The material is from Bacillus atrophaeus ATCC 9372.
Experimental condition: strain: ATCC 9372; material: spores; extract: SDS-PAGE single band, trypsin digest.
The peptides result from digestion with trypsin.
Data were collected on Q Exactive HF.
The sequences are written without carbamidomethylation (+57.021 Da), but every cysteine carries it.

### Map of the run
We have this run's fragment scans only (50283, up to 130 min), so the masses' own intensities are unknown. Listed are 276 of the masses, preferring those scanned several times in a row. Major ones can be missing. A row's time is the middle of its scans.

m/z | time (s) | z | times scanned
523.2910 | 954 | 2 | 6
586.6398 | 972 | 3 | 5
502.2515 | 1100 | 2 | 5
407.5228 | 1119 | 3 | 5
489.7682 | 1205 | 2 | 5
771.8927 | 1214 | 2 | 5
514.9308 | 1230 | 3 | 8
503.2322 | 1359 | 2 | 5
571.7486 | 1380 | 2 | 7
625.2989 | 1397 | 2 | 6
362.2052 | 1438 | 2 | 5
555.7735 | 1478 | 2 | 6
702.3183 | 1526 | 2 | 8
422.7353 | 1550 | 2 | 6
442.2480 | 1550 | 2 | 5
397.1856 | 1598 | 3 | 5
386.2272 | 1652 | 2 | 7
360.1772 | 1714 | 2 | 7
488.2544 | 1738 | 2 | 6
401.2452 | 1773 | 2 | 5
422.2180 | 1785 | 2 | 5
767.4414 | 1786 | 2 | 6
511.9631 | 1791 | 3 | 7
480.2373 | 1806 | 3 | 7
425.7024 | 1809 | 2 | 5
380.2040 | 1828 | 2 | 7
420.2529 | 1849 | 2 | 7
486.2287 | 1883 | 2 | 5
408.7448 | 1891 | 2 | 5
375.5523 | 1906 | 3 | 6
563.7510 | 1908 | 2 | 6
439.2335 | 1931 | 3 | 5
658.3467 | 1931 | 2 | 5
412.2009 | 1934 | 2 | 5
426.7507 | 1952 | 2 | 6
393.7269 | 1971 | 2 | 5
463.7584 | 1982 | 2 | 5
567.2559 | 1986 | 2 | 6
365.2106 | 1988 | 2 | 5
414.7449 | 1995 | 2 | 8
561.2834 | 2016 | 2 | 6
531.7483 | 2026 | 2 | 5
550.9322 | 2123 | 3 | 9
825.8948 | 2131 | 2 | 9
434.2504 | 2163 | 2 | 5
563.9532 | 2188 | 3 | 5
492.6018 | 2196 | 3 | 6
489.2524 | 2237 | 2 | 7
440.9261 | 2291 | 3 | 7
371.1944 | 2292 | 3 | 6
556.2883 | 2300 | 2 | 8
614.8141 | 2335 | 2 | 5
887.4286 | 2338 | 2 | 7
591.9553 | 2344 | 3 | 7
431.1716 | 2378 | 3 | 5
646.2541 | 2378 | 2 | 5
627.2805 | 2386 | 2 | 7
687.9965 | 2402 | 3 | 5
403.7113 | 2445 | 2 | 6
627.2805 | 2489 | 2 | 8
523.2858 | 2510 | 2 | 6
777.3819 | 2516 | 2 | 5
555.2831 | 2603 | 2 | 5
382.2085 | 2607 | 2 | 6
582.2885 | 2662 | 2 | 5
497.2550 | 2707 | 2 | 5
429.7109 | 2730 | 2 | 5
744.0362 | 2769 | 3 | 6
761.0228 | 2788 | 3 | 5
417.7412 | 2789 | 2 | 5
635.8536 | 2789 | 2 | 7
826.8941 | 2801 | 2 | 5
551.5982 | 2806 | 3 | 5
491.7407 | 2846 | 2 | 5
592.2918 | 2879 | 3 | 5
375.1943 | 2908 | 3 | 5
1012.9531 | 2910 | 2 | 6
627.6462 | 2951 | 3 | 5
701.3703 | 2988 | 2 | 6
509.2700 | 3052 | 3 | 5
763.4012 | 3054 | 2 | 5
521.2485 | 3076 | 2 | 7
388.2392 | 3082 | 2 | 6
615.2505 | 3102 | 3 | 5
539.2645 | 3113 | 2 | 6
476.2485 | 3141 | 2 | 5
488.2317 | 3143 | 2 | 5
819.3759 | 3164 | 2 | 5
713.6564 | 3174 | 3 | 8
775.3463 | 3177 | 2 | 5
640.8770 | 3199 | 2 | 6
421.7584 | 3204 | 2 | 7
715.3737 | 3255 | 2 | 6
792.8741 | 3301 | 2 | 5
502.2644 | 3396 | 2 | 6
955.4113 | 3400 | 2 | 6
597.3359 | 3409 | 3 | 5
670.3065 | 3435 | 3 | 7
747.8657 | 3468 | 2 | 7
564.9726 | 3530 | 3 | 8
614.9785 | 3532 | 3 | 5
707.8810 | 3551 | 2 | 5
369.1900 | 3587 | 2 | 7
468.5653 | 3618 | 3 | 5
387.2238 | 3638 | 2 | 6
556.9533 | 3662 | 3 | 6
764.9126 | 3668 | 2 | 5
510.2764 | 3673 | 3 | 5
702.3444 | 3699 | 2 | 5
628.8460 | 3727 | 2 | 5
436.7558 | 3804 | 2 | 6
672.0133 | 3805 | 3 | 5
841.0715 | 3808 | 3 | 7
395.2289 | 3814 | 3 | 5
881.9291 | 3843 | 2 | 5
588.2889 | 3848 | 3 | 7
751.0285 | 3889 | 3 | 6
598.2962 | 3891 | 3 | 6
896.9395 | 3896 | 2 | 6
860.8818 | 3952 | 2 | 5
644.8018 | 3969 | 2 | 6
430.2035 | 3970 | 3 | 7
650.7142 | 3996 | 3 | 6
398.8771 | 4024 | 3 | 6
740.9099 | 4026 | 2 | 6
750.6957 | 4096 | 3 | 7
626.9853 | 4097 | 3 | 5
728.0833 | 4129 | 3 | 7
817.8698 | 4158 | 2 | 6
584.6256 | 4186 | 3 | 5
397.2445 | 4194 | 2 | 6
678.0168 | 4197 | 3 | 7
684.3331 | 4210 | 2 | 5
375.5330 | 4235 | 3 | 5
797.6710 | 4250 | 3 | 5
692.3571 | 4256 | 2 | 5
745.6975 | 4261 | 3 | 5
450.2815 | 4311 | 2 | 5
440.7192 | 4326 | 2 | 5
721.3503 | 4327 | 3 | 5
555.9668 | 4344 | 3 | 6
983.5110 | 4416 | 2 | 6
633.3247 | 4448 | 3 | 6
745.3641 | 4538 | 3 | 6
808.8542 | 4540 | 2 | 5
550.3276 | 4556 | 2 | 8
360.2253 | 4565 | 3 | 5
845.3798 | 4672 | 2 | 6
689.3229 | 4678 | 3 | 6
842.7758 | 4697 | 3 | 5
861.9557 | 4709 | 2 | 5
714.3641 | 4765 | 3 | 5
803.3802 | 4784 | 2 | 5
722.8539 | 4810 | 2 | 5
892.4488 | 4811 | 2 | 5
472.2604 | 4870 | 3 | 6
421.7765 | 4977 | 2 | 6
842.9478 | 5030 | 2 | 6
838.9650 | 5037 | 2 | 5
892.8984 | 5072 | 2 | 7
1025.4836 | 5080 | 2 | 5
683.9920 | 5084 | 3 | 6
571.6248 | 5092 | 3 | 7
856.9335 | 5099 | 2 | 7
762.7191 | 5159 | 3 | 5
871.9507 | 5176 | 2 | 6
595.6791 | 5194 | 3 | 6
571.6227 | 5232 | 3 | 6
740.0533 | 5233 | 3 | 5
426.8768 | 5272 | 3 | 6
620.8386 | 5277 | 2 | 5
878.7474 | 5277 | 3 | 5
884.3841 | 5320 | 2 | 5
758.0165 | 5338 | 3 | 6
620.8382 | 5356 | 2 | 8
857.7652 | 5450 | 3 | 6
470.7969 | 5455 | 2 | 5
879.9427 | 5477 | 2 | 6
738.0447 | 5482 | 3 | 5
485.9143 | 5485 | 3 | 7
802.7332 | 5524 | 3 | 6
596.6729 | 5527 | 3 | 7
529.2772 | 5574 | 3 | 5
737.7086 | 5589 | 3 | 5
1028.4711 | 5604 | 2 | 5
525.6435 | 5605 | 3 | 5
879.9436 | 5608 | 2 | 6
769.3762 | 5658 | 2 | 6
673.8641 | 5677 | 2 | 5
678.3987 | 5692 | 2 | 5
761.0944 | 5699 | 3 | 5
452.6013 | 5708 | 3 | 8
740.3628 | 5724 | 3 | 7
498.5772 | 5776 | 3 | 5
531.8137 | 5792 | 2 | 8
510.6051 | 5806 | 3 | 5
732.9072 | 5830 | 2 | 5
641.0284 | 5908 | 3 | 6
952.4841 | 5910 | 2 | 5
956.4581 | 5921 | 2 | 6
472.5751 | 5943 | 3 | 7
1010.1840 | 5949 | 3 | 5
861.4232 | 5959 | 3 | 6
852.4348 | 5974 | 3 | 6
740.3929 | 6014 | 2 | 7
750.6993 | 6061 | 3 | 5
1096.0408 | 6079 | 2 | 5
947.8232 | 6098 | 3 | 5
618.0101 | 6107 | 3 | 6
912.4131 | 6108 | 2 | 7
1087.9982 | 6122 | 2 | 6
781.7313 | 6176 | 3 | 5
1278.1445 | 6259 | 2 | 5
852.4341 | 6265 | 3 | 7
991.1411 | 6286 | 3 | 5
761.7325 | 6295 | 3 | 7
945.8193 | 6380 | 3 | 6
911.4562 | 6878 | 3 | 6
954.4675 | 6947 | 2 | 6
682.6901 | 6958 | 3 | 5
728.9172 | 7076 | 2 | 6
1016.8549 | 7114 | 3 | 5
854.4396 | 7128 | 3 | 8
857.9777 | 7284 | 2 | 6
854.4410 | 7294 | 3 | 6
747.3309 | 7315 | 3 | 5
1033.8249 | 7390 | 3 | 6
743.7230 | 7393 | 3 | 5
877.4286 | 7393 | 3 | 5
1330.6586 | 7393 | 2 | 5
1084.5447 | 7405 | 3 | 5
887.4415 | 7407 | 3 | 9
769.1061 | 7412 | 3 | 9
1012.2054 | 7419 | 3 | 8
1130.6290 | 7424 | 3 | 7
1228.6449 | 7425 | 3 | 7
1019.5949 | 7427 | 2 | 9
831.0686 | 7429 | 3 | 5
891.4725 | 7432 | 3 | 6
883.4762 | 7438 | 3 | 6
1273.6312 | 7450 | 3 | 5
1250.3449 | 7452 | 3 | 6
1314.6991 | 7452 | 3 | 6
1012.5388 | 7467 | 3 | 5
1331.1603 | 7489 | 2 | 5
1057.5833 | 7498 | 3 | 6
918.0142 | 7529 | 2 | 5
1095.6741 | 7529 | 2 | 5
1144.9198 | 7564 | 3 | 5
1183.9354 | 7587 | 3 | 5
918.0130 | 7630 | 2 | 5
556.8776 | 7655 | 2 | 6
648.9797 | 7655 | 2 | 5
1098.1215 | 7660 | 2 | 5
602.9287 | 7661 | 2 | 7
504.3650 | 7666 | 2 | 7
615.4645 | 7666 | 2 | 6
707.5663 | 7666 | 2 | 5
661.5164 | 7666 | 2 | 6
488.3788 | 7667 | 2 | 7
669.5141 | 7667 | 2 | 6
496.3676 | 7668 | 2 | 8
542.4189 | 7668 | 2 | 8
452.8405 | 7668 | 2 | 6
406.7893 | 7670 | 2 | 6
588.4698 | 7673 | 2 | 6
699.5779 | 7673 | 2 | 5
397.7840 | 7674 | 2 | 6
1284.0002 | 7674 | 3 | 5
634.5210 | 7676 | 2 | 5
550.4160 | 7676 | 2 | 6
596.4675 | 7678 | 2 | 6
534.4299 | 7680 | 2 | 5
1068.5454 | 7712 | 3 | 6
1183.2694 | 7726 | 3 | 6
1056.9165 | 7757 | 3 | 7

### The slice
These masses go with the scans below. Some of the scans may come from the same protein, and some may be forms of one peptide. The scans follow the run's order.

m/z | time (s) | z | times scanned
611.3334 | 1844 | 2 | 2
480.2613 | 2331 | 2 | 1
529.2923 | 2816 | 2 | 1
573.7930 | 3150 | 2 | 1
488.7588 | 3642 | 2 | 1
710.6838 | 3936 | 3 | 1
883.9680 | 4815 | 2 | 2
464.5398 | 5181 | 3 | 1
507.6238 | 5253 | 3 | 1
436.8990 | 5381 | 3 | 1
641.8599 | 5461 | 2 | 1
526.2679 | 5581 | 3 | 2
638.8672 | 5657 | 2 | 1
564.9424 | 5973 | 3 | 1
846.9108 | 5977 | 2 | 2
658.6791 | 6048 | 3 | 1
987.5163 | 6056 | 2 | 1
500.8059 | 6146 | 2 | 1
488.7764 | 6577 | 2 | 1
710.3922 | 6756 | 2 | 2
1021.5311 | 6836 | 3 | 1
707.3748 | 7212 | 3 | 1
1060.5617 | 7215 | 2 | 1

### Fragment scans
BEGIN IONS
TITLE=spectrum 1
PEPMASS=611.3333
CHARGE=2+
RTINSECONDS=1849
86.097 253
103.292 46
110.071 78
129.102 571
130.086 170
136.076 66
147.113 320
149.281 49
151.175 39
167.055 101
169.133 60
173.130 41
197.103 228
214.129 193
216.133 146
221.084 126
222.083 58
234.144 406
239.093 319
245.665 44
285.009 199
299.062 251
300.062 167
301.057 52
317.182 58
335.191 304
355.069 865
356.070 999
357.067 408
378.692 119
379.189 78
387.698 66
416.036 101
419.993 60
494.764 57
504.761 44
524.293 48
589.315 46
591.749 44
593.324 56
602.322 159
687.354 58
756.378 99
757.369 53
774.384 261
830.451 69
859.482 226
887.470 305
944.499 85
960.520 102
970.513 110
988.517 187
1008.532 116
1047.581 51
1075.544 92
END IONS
Suggested sequence: GRPVNYSITSK (confidence 99%)
Source protein: Na+-efflux ABC transporter (ATP-binding protein) (BATR1942_02570, A0ABM5LU78)
Assigned peaks: {"imm(L/I)": 86.10, "y1-H2O": 129.10, "y1-NH3": 130.09, "imm(Y)": 136.08, "y1": 147.11, "b2-NH3": 197.10, "b2": 214.13, "y2-H2O": 216.13, "y2": 234.14, "y3-H2O": 317.18, "y3": 335.19, "b7-H2O 2+": 378.69, "b7 2+": 387.70, "b9 2+": 494.76, "b5": 524.29, "p-H2O 2+": 602.32, "b6": 687.35, "b7-H2O": 756.38, "b7": 774.38, "b8": 887.47, "a9": 960.52, "b9-H2O": 970.51, "b9": 988.52, "y9": 1008.53, "b10": 1075.54}

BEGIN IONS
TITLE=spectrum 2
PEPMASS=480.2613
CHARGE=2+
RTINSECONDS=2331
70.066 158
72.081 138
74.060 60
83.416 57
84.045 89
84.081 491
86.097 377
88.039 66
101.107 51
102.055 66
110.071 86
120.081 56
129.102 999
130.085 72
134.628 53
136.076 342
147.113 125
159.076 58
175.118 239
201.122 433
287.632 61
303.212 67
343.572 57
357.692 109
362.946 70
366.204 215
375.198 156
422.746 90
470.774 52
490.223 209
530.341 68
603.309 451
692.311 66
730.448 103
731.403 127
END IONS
Suggested sequence: DLKIDAER (confidence 99%)
Source protein: DUF421 domain-containing protein (BATR1942_04205, A0ABM5LVA9)
Assigned peaks: {"imm(E-H2O)": 84.05, "imm(K-NH3)": 84.08, "imm(L/I)": 86.10, "a1": 88.04, "imm(K)": 101.11, "imm(E)": 102.06, "y1": 175.12, "a2": 201.12, "y6-NH3 2+": 357.69, "y6 2+": 366.20, "y3": 375.20, "y7 2+": 422.75, "y4": 490.22, "y5": 603.31, "y6": 731.40}

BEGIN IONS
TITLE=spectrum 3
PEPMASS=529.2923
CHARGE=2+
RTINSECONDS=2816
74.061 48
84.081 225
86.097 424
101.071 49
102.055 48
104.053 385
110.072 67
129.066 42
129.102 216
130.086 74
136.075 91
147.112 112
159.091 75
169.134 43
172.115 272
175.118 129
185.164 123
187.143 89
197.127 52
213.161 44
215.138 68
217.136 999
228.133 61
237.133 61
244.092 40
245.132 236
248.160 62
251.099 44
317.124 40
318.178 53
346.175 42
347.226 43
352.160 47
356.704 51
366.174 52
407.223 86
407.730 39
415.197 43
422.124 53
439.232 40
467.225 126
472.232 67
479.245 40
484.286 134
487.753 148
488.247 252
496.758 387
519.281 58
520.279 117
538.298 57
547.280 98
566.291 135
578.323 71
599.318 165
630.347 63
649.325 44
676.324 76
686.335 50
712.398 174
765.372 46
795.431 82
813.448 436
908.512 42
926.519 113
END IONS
Suggested sequence: MLTIDHVTK (confidence 90%)
Source protein: Na+-efflux ABC transporter (ATP-binding protein) (BATR1942_02570, A0ABM5LU78)
Assigned peaks: {"imm(T)": 74.06, "imm(K-NH3)": 84.08, "imm(L/I)": 86.10, "imm(M)": 104.05, "imm(H)": 110.07, "y1-H2O": 129.10, "y1-NH3": 130.09, "y1": 147.11, "int. LT-CO": 187.14, "int. LT-H2O": 197.13, "int. LT": 215.14, "a2": 217.14, "int. HV": 237.13, "b2": 245.13, "y2": 248.16, "b3": 346.18, "y3": 347.23, "int. DHV": 352.16, "y6 2+": 356.70, "int. IDH": 366.17, "y7 2+": 407.22, "int. TIDH": 467.23, "y4": 484.29, "p-H2O 2+": 520.28, "y5": 599.32, "y6": 712.40, "y7-H2O": 795.43, "y7": 813.45, "y8-H2O": 908.51, "y8": 926.52}

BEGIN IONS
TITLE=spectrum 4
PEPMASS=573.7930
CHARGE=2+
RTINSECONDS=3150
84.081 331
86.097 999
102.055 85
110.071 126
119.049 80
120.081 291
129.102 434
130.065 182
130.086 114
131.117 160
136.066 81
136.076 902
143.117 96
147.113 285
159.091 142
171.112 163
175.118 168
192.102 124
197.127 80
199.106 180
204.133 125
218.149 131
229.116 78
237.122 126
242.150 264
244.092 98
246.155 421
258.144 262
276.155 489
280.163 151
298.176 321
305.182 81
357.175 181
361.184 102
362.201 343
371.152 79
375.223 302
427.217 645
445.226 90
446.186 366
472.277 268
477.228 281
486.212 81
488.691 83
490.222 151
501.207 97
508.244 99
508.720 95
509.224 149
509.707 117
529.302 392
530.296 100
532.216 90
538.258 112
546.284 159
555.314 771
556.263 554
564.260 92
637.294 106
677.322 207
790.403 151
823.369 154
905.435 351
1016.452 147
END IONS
Suggested sequence: IQDLMAEQAK (confidence 99%)
Source protein: ABC protein involved in RecA-independent precise excision of transposons (BATR1942_01285, A0ABN3Z5H3)
Assigned peaks: {"imm(K-NH3)": 84.08, "imm(L/I)": 86.10, "imm(E)": 102.06, "y1-H2O": 129.10, "y1-NH3": 130.09, "y1": 147.11, "y2": 218.15, "b2": 242.15, "b3": 357.18, "y9-H2O 2+": 508.24, "y5": 546.28, "y6": 677.32, "y7": 790.40, "y8": 905.44, "y9-NH3": 1016.45}

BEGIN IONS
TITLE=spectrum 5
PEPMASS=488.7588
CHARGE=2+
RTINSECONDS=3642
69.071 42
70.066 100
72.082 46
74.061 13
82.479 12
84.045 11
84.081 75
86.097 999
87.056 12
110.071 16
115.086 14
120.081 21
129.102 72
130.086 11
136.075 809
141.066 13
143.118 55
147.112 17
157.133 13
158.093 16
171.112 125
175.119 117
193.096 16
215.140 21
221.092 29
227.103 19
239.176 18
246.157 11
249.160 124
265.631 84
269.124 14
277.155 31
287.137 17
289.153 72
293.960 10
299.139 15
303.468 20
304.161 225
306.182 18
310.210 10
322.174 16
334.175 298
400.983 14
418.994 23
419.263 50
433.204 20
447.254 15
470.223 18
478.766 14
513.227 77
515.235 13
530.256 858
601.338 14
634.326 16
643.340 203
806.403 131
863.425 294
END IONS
Suggested sequence: IGYLPEER (confidence 99%)
Source protein: Na+-efflux ABC transporter (ATP-binding protein) (BATR1942_02570, A0ABM5LU78)
Assigned peaks: {"imm(P)": 70.07, "imm(E-H2O)": 84.05, "imm(L/I)": 86.10, "imm(Y)": 136.08, "a2": 143.12, "y1-NH3": 158.09, "b2": 171.11, "y1": 175.12, "int. GY-CO": 193.10, "int. GY": 221.09, "int. PE": 227.10, "int. YL-CO": 249.16, "y4 2+": 265.63, "int. YL": 277.16, "y2-NH3": 287.14, "y2": 304.16, "a3": 306.18, "y5 2+": 322.17, "b3": 334.18, "a4": 419.26, "y3": 433.20, "b4": 447.25, "y4-NH3": 513.23, "y4": 530.26, "y5": 643.34, "y6": 806.40, "y7": 863.43}

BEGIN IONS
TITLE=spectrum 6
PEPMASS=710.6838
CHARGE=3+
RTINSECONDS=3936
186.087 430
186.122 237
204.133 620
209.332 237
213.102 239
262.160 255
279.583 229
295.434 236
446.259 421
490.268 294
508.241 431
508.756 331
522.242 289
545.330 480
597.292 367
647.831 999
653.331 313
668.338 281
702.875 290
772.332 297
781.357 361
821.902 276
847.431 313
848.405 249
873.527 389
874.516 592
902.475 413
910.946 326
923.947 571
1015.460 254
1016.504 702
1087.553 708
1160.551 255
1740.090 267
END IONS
Suggested sequence: STKHPDDYVANDELVLEGK (confidence 90%)
Source protein: DUF2577 domain-containing protein (BATR1942_06425, A0ABM5LWK1)
Assigned peaks: {"y2-H2O": 186.12, "y2": 204.13, "y4": 446.26, "b9 2+": 522.24, "y5": 545.33, "b7": 781.36, "y8": 902.48, "y10": 1087.55}

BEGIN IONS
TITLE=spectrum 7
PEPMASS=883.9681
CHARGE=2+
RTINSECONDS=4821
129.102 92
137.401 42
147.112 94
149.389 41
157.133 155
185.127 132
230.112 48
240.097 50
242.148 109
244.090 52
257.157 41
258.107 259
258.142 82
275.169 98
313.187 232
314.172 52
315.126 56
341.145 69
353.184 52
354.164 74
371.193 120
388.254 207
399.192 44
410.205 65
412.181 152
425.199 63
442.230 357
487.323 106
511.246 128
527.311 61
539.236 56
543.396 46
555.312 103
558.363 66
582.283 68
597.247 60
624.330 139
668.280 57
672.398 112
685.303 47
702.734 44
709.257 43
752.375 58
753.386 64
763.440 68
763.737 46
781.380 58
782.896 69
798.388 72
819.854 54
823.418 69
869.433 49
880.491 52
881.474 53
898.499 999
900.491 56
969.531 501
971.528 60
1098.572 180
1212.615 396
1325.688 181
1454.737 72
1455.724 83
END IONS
Suggested sequence: ALQELNEAPENAVLQK (confidence 99%)
Source protein: ABC protein involved in RecA-independent precise excision of transposons (BATR1942_01285, A0ABN3Z5H3)
Assigned peaks: {"y1-H2O": 129.10, "y1": 147.11, "a2": 157.13, "b2": 185.13, "int. QE-CO": 230.11, "int. QE-H2O": 240.10, "int. LQ": 242.15, "int. NE": 244.09, "int. QE": 258.11, "y2-NH3": 258.14, "y2": 275.17, "b3": 313.19, "int. NEA": 315.13, "int. PEN": 341.15, "int. LQE": 371.19, "y3": 388.25, "int. NEAP": 412.18, "b4-NH3": 425.20, "b4": 442.23, "y4": 487.32, "int. PENAV": 511.25, "b5": 555.31, "y5": 558.36, "int. PENAVL": 624.33, "y6": 672.40, "b7-NH3": 781.38, "y14-H2O 2+": 782.90, "b7": 798.39, "b8": 869.43, "y8-H2O": 880.49, "y8-NH3": 881.47, "y8": 898.50, "y9": 969.53, "y10": 1098.57, "y11": 1212.62, "y12": 1325.69, "y13": 1454.74}

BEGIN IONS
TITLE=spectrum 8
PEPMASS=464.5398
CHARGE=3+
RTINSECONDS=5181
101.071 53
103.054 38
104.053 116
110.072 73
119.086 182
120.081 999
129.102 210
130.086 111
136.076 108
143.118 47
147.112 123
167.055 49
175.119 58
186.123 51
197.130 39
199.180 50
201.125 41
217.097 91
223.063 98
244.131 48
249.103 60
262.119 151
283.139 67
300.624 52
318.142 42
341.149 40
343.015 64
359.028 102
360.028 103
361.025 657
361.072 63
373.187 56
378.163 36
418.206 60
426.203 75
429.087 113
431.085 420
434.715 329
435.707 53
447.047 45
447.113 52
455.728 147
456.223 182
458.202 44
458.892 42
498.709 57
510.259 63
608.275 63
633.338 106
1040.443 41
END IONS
Suggested sequence: unknown

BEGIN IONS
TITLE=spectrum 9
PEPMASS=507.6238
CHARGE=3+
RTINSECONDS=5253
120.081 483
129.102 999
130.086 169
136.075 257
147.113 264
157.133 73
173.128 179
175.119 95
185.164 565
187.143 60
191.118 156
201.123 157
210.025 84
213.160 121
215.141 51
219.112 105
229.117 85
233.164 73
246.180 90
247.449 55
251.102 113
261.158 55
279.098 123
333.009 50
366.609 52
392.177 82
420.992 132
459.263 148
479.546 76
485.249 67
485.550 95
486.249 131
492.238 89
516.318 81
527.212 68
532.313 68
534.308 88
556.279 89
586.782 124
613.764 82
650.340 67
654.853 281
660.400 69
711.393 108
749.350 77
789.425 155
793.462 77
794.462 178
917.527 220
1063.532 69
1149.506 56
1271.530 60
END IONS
Suggested sequence: VIDYIKETAEIVK (confidence 99%)
Source protein: ABC protein involved in RecA-independent precise excision of transposons (BATR1942_01285, A0ABN3Z5H3)
Assigned peaks: {"y1-H2O": 129.10, "y1-NH3": 130.09, "imm(Y)": 136.08, "y1": 147.11, "a2": 185.16, "b2": 213.16, "y2": 246.18, "int. IDY": 392.18, "y8 2+": 459.26, "y11 2+": 654.85, "y6": 660.40, "y12 2+": 711.39, "y7": 789.43, "y8": 917.53}

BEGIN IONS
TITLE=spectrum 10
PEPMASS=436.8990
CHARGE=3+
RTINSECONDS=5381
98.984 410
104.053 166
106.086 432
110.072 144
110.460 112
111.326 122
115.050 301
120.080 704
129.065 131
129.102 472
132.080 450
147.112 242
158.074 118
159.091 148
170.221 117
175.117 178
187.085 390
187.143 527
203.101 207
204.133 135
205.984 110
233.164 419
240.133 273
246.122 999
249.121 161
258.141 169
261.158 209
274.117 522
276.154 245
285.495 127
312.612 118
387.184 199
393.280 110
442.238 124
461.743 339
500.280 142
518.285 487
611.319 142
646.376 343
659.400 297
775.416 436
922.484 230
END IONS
Suggested sequence: SWLFEKLEEK (confidence 99%)
Source protein: DUF421 domain-containing protein (BATR1942_04205, A0ABM5LVA9)
Assigned peaks: {"imm(F)": 120.08, "y1-H2O": 129.10, "y1": 147.11, "imm(W)": 159.09, "y3 2+": 203.10, "int. LF-CO": 233.16, "a2": 246.12, "y2-H2O": 258.14, "int. LF": 261.16, "b2": 274.12, "y2": 276.15, "y3-H2O": 387.18, "y7 2+": 461.74, "y4": 518.29, "y9 2+": 611.32, "y5": 646.38, "y6": 775.42, "y7": 922.48}

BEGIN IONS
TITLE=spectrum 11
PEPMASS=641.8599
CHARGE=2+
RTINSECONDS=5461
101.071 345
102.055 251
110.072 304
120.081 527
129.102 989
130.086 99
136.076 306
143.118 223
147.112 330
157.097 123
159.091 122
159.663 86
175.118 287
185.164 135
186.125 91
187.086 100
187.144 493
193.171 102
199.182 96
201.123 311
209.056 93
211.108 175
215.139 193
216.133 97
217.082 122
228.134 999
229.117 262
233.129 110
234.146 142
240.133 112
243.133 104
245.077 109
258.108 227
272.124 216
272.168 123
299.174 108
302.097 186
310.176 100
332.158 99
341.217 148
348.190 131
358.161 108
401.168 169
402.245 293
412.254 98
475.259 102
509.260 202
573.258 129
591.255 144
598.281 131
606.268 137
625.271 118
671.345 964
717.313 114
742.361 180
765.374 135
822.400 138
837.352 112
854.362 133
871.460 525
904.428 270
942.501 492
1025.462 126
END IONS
Suggested sequence: LNIASLPGDGIGR (confidence 99%)
Source protein: D-malate dehydrogenase (decarboxylating) (BATR1942_18405, A0ABN3ZI31)
Assigned peaks: {"y1": 175.12, "b2-NH3": 211.11, "b2": 228.13, "b3": 341.22, "y4": 402.25, "b4": 412.25, "y7": 671.35, "y9": 871.46, "y10": 942.50}

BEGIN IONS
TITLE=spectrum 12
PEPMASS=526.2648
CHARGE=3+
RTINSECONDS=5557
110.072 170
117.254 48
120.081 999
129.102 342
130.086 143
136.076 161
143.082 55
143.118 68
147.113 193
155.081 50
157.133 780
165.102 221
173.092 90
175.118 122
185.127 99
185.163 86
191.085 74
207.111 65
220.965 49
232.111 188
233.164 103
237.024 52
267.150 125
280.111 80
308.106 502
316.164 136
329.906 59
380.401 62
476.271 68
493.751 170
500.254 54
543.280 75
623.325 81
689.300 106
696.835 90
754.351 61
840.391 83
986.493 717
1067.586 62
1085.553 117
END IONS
Suggested sequence: AIFCVPEHFSIEK (confidence 90%)
Source protein: O-acetylserine lyase (BATR1942_11345, A0ABM5LZC8)
Assigned peaks: {"imm(H)": 110.07, "imm(F)": 120.08, "y1-H2O": 129.10, "y1-NH3": 130.09, "y1": 147.11, "a2": 157.13, "b2": 185.13, "int. FC-CO": 280.11, "int. FC": 308.11, "y4": 476.27, "y8 2+": 493.75, "y9 2+": 543.28, "y11 2+": 696.84, "y8": 986.49, "y9": 1085.55}

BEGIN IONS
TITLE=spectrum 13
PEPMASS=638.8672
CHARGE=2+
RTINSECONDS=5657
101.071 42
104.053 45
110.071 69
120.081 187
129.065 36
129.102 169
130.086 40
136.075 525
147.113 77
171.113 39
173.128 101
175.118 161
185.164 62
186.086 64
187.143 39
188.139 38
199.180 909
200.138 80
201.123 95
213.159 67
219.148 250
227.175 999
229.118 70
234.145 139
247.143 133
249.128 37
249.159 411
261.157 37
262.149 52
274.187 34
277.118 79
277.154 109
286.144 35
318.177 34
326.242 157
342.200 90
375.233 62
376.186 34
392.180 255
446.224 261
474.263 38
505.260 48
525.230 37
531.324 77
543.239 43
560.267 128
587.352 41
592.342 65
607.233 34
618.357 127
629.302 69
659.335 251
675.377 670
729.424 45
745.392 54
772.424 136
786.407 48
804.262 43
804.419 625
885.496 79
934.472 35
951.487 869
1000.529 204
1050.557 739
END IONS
Suggested sequence: LIVFEGSGVISR (confidence 99%)
Source protein: ABC protein involved in RecA-independent precise excision of transposons (BATR1942_01285, A0ABN3Z5H3)
Assigned peaks: {"imm(F)": 120.08, "int. IS-CO": 173.13, "y1": 175.12, "int. IV-CO": 185.16, "a2": 199.18, "int. IS": 201.12, "int. IV": 213.16, "int. VF-CO": 219.15, "b2": 227.18, "int. VF": 247.14, "y2": 262.15, "int. FE": 277.12, "b3": 326.24, "y3": 375.23, "int. VFE": 376.19, "y5": 531.32, "y6": 618.36, "y7": 675.38, "y8-H2O": 786.41, "y8": 804.42, "y9": 951.49, "y10": 1050.56}

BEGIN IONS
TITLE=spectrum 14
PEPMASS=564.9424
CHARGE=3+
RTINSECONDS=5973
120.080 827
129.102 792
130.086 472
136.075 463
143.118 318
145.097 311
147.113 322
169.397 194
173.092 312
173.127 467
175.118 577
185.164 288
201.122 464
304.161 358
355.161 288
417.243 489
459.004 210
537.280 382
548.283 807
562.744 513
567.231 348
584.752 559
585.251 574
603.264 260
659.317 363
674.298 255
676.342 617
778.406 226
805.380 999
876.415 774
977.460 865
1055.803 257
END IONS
Suggested sequence: TTEGDVITAEQMLER (confidence 99%)
Source protein: ABC protein involved in RecA-independent precise excision of transposons (BATR1942_01285, A0ABN3Z5H3)
Assigned peaks: {"int. TA-CO": 145.10, "int. TA": 173.09, "y1": 175.12, "y2": 304.16, "y3": 417.24, "y4": 548.28, "b6-H2O": 585.25, "b6": 603.26, "y5-NH3": 659.32, "y5": 676.34, "y6": 805.38, "y7": 876.42, "y8": 977.46}

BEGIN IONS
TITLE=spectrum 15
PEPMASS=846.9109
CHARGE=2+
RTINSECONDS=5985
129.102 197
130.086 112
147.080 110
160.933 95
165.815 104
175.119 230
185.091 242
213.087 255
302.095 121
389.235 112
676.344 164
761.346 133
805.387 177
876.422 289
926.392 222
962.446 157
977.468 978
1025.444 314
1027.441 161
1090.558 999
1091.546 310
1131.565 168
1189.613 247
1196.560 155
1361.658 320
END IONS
Same neutral mass as scan 14, at another charge and at about the same time. Recurring here: that scan's y1, y5, y6, y7 and y8.
Suggested sequence: TTEGDVITAEQMLER (confidence 99%)
Source protein: ABC protein involved in RecA-independent precise excision of transposons (BATR1942_01285, A0ABN3Z5H3)
Assigned peaks: {"y1": 175.12, "b2-H2O": 185.09, "y5": 676.34, "y6": 805.39, "y7": 876.42, "y8": 977.47, "y9": 1090.56, "y10": 1189.61, "y12": 1361.66}

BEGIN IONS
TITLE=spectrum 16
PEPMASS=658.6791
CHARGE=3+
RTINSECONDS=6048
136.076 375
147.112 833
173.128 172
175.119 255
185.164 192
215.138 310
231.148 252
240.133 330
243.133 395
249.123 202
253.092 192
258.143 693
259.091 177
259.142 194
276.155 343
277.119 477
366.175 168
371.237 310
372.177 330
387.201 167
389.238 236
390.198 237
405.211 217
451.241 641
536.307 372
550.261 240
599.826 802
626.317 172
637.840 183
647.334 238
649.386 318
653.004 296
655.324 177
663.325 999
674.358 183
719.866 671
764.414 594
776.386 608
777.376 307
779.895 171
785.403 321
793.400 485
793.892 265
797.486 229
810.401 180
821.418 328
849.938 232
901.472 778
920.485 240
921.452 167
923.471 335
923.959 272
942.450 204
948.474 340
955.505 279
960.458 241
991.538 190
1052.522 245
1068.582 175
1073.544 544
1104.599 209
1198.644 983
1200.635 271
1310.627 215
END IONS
Suggested sequence: KFELEEPSLHDIFIEK (confidence 99%)
Source protein: Na+-efflux ABC transporter (ATP-binding protein) (BATR1942_02570, A0ABM5LU78)
Assigned peaks: {"y1": 147.11, "int. EL-CO": 215.14, "int. EL": 243.13, "int. FE-CO": 249.12, "int. HD": 253.09, "y2-H2O": 258.14, "int. EE": 259.09, "b2-NH3": 259.14, "y2": 276.16, "int. FE": 277.12, "int. LHD": 366.18, "int. ELE": 372.18, "b3-H2O": 387.20, "y3": 389.24, "int. FEL": 390.20, "b3": 405.21, "y7 2+": 451.24, "y4": 536.31, "int. PSLHD": 550.26, "y10 2+": 599.83, "b5": 647.33, "y5": 649.39, "p-NH3 3+": 653.00, "b11 2+": 663.33, "b12 2+": 719.87, "y6": 764.41, "b6": 776.39, "y13 2+": 785.40, "b13 2+": 793.40, "b14 2+": 849.94, "y7": 901.47, "y15 2+": 923.47, "b8-H2O": 942.45, "b8": 960.46, "b9": 1073.54, "y10": 1198.64}

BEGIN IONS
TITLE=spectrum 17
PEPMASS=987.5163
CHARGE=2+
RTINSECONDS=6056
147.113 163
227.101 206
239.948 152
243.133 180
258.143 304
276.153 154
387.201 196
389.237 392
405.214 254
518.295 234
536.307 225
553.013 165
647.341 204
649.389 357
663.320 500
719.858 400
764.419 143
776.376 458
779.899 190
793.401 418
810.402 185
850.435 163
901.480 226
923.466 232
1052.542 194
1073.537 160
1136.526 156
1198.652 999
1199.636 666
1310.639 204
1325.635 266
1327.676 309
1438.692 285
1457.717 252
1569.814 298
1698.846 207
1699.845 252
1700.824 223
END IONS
Same neutral mass as scan 16, at another charge and at about the same time. The peaks in common include scan 16's y2, y3, y4, y5, y6, y7, y10 and y15 2+.
Suggested sequence: KFELEEPSLHDIFIEK (confidence 99%)
Source protein: Na+-efflux ABC transporter (ATP-binding protein) (BATR1942_02570, A0ABM5LU78)
Assigned peaks: {"y1": 147.11, "int. EP": 227.10, "int. EL": 243.13, "y2-H2O": 258.14, "y2": 276.15, "b3-H2O": 387.20, "y3": 389.24, "b3": 405.21, "b4": 518.30, "y4": 536.31, "b5": 647.34, "y5": 649.39, "b11 2+": 663.32, "b12 2+": 719.86, "y6": 764.42, "b6": 776.38, "b13 2+": 793.40, "y7": 901.48, "y15 2+": 923.47, "b9": 1073.54, "y10": 1198.65, "y11-NH3": 1310.64, "b11": 1325.64, "y11": 1327.68, "y13": 1569.81, "b14": 1698.85, "b14 M+1": 1699.85}

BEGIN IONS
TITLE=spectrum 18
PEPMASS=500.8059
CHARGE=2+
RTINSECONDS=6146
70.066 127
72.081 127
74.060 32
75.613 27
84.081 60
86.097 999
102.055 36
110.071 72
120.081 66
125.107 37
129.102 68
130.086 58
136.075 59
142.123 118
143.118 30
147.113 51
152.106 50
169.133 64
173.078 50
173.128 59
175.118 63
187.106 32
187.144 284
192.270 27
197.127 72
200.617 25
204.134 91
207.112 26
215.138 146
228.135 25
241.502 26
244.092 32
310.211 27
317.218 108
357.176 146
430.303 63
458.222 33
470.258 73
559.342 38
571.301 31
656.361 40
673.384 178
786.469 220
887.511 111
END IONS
Suggested sequence: LTINELLGK (confidence 99%)
Source protein: DUF421 domain-containing protein (BATR1942_04205, A0ABM5LVA9)
Assigned peaks: {"imm(T)": 74.06, "imm(K-NH3)": 84.08, "imm(L/I)": 86.10, "imm(E)": 102.06, "y1-H2O": 129.10, "y1-NH3": 130.09, "y1": 147.11, "y2-NH3": 187.11, "a2": 187.14, "b2-H2O": 197.13, "y2": 204.13, "b2": 215.14, "int. IN": 228.14, "int. NE": 244.09, "b3-H2O": 310.21, "y3": 317.22, "int. INE": 357.18, "y4": 430.30, "int. TINE": 458.22, "int. INEL": 470.26, "y5": 559.34, "b5": 571.30, "y6-NH3": 656.36, "y6": 673.38, "y7": 786.47, "y8": 887.51}

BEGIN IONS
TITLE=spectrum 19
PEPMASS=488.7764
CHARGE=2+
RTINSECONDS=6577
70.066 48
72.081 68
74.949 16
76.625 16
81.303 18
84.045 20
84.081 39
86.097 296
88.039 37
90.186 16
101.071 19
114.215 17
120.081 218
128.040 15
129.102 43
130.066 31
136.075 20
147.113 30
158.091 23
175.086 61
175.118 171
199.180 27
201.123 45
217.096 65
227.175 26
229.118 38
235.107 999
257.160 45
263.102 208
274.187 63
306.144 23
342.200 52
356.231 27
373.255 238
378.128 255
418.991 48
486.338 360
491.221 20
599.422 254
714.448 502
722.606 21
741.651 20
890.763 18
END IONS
Suggested sequence: DFDLIVVR (confidence 99%)
Source protein: D-malate dehydrogenase (decarboxylating) (BATR1942_18405, A0ABN3ZI31)
Assigned peaks: {"imm(V)": 72.08, "imm(L/I)": 86.10, "a1": 88.04, "imm(F)": 120.08, "y1-NH3": 158.09, "y1": 175.12, "int. LI-CO": 199.18, "int. DL-CO": 201.12, "int. LI": 227.18, "int. DL": 229.12, "a2": 235.11, "y2-NH3": 257.16, "b2": 263.10, "y2": 274.19, "int. DLI": 342.20, "y3-NH3": 356.23, "y3": 373.26, "b3": 378.13, "y4": 486.34, "y5": 599.42, "y6": 714.45}

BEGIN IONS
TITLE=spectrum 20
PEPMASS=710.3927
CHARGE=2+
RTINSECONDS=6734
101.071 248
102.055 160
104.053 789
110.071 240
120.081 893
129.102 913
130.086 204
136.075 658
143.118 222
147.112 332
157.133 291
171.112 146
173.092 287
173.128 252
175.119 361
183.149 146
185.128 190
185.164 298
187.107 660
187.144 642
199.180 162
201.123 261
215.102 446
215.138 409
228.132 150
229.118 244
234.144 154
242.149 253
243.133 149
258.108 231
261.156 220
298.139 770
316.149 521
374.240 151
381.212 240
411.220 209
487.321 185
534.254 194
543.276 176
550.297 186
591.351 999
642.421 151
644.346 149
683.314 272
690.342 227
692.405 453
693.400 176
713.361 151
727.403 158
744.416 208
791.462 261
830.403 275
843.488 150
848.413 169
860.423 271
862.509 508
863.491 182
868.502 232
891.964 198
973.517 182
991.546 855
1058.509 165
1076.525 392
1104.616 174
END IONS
Suggested sequence: DVTIEAVTPLFSK (confidence 99%)
Source protein: Molybdenum cofactor biosynthesis protein B (BATR1942_12465, A0ABM5LZU2)
Assigned peaks: {"imm(E)": 102.06, "imm(F)": 120.08, "y1-H2O": 129.10, "y1-NH3": 130.09, "y1": 147.11, "a2": 187.11, "b2": 215.10, "y2": 234.14, "b3-H2O": 298.14, "b3": 316.15, "y3": 381.21, "b4-H2O": 411.22, "y5": 591.35, "y7": 791.46, "y8": 862.51, "y9": 991.55, "y10": 1104.62}

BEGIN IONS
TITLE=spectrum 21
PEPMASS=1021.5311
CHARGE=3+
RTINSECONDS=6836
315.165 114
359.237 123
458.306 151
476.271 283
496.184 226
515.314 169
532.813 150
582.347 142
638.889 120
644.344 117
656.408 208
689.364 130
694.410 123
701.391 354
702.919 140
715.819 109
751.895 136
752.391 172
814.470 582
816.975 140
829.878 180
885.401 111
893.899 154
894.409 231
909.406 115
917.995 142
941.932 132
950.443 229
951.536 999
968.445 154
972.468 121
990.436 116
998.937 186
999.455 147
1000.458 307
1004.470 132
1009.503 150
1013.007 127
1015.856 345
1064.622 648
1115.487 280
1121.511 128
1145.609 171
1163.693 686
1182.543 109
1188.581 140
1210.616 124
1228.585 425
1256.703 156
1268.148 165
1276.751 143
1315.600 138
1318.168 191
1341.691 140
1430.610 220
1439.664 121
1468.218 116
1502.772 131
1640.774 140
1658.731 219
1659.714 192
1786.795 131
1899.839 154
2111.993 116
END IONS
Suggested sequence: KGELTNNQDDISDLDQIVLHLNEVAIR (confidence 99%)
Source protein: DUF2577 domain-containing protein (BATR1942_06425, A0ABM5LWK1)
Assigned peaks: {"b3": 315.17, "y3": 359.24, "y4": 458.31, "y8 2+": 476.27, "y9 2+": 532.81, "y10 2+": 582.35, "y11 2+": 638.89, "y12-NH3 2+": 694.41, "y6": 701.39, "y12 2+": 702.92, "b13 2+": 715.82, "y7": 814.47, "y14 2+": 816.98, "b15 2+": 829.88, "b16-NH3 2+": 885.40, "b16 2+": 893.90, "y16 2+": 918.00, "b17-NH3 2+": 941.93, "b17 2+": 950.44, "y8": 951.54, "a9": 972.47, "b9": 1000.46, "p-NH3 3+": 1015.86, "y9": 1064.62, "b10": 1115.49, "y10": 1163.69, "y21 2+": 1210.62, "b11": 1228.59, "y11": 1276.75, "b12": 1315.60, "y23 2+": 1318.17, "b13": 1430.61, "b15": 1658.73, "b16": 1786.80, "b19": 2111.99}

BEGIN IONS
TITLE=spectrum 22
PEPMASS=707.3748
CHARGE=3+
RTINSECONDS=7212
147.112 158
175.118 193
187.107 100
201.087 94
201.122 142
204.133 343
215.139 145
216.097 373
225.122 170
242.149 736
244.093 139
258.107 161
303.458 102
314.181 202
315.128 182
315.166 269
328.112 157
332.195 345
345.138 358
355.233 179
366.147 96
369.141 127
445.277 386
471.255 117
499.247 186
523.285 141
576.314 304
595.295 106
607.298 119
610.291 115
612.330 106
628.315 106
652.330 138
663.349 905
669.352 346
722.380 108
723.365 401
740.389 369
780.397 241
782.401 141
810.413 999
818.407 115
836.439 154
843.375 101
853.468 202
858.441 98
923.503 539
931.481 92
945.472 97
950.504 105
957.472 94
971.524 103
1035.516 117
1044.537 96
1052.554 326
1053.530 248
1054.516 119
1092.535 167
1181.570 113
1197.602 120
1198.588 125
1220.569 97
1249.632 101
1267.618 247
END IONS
Suggested sequence: LQIANEAISQELFSMLQGK (confidence 99%)
Source protein: Na+-efflux ABC transporter (ATP-binding protein) (BATR1942_02570, A0ABM5LU78)
Assigned peaks: {"y1": 147.11, "y2-NH3": 187.11, "int. EA": 201.09, "int. IS": 201.12, "y2": 204.13, "int. SQ": 216.10, "b2-NH3": 225.12, "b2": 242.15, "int. NE": 244.09, "int. QE": 258.11, "y3-H2O": 314.18, "int. ANE": 315.13, "y3-NH3": 315.17, "y3": 332.20, "int. SQE": 345.14, "b3": 355.23, "int. FSM": 366.15, "y4": 445.28, "b5-NH3": 523.29, "y5": 576.31, "b6-NH3": 652.33, "y6": 663.35, "b6": 669.35, "b7-H2O": 722.38, "b7-NH3": 723.37, "b7": 740.39, "y14-NH3 2+": 782.40, "y7": 810.41, "b8-NH3": 836.44, "b8": 853.47, "y8": 923.50, "y17-NH3 2+": 931.48, "y9-NH3": 1035.52, "y9": 1052.55, "b11": 1197.60, "y11-H2O": 1249.63, "y11": 1267.62}

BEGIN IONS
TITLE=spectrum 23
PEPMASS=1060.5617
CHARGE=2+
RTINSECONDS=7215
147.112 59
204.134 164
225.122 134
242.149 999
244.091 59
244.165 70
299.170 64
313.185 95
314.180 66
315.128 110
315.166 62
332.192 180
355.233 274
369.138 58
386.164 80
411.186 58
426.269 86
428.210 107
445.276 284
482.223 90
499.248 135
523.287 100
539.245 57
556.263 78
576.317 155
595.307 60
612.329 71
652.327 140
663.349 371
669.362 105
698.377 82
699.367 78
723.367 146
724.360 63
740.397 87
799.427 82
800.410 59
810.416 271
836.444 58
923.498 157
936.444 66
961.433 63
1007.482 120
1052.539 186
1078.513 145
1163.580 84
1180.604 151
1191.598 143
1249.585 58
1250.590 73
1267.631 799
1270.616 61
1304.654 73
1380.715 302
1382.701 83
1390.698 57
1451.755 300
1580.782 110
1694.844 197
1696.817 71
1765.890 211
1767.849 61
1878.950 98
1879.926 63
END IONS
The same neutral mass as scan 22, in a different charge state and at about the same time. The peaks in common include scan 22's y3, y4, y5, y6, y7, y8, y9 and y11.
Suggested sequence: LQIANEAISQELFSMLQGK (confidence 99%)
Source protein: Na+-efflux ABC transporter (ATP-binding protein) (BATR1942_02570, A0ABM5LU78)
Assigned peaks: {"y1": 147.11, "y2": 204.13, "b2-NH3": 225.12, "b2": 242.15, "int. NE": 244.09, "int. IAN": 299.17, "int. QIA": 313.19, "y3-H2O": 314.18, "int. ANE": 315.13, "y3-NH3": 315.17, "y3": 332.19, "b3": 355.23, "int. ANEA": 386.16, "b4": 426.27, "int. IANE": 428.21, "y4": 445.28, "b5-NH3": 523.29, "y5": 576.32, "b6-NH3": 652.33, "y6": 663.35, "b6": 669.36, "b7-NH3": 723.37, "b7": 740.40, "y7": 810.42, "b8-NH3": 836.44, "y8": 923.50, "y9": 1052.54, "y10-NH3": 1163.58, "y10": 1180.60, "y11-NH3": 1250.59, "y11": 1267.63, "y12": 1380.72, "y13": 1451.76, "y14": 1580.78, "y15": 1694.84, "y16": 1765.89, "y17": 1878.95}

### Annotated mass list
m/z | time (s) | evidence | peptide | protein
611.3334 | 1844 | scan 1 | GRPVNYSITSK | Na+-efflux ABC transporter (ATP-binding protein) (A0ABM5LU78)
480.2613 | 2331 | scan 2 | DLKIDAER | DUF421 domain-containing protein (A0ABM5LVA9)
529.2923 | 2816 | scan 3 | MLTIDHVTK | Na+-efflux ABC transporter (ATP-binding protein) (A0ABM5LU78)
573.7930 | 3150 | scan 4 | IQDLMAEQAK | ABC protein involved in RecA-independent precise excision of transposons (A0ABN3Z5H3)
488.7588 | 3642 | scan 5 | IGYLPEER | Na+-efflux ABC transporter (ATP-binding protein) (A0ABM5LU78)
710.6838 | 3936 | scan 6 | STKHPDDYVANDELVLEGK | DUF2577 domain-containing protein (A0ABM5LWK1)
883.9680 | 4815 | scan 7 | ALQELNEAPENAVLQK | ABC protein involved in RecA-independent precise excision of transposons (A0ABN3Z5H3)
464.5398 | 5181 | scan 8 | unassigned | -
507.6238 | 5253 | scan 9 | VIDYIKETAEIVK | ABC protein involved in RecA-independent precise excision of transposons (A0ABN3Z5H3)
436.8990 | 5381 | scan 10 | SWLFEKLEEK | DUF421 domain-containing protein (A0ABM5LVA9)
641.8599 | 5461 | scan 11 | LNIASLPGDGIGR | D-malate dehydrogenase (decarboxylating) (A0ABN3ZI31)
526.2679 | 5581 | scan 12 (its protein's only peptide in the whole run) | AIFCVPEHFSIEK | O-acetylserine lyase (A0ABM5LZC8) (rests on one peptide)
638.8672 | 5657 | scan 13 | LIVFEGSGVISR | ABC protein involved in RecA-independent precise excision of transposons (A0ABN3Z5H3)
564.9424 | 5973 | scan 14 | TTEGDVITAEQMLER | ABC protein involved in RecA-independent precise excision of transposons (A0ABN3Z5H3)
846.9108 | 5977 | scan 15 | TTEGDVITAEQMLER | ABC protein involved in RecA-independent precise excision of transposons (A0ABN3Z5H3)
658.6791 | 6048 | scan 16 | KFELEEPSLHDIFIEK | Na+-efflux ABC transporter (ATP-binding protein) (A0ABM5LU78)
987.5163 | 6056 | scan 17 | KFELEEPSLHDIFIEK | Na+-efflux ABC transporter (ATP-binding protein) (A0ABM5LU78)
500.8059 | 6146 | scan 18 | LTINELLGK | DUF421 domain-containing protein (A0ABM5LVA9)
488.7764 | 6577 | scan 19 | DFDLIVVR | D-malate dehydrogenase (decarboxylating) (A0ABN3ZI31)
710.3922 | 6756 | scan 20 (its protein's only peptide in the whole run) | DVTIEAVTPLFSK | Molybdenum cofactor biosynthesis protein B (A0ABM5LZU2) (rests on one peptide)
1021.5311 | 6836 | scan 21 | KGELTNNQDDISDLDQIVLHLNEVAIR | DUF2577 domain-containing protein (A0ABM5LWK1)
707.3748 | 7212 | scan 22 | LQIANEAISQELFSMLQGK | Na+-efflux ABC transporter (ATP-binding protein) (A0ABM5LU78)
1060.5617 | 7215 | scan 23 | LQIANEAISQELFSMLQGK | Na+-efflux ABC transporter (ATP-binding protein) (A0ABM5LU78)

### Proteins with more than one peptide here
- Scans 1, 3, 5, 16, 17, 22 and 23: 5 peptides of Na+-efflux ABC transporter (ATP-binding protein) (BATR1942_02570, A0ABM5LU78). These scans cover residues 1-9, 62-80, 254-272 and 277-292 of its 298 residues.
- Scans 2, 10 and 18: 3 peptides of DUF421 domain-containing protein (BATR1942_04205, A0ABM5LVA9). These scans cover residues 111-119, 157-164 and 190-199 of its 244 residues.
- Scans 4, 7, 9, 13, 14 and 15: 5 peptides of ABC protein involved in RecA-independent precise excision of transposons (BATR1942_01285, A0ABN3Z5H3). These scans cover residues 104-119, 399-426, 507-518 and 596-605 of its 629 residues.
- Scans 6 and 21: 2 peptides of DUF2577 domain-containing protein (BATR1942_06425, A0ABM5LWK1). These scans cover residues 24-69 of its 119 residues.
- Scans 11 and 19: 2 peptides of D-malate dehydrogenase (decarboxylating) (BATR1942_18405, A0ABN3ZI31). These scans cover residues 3-15 and 122-129 of its 351 residues.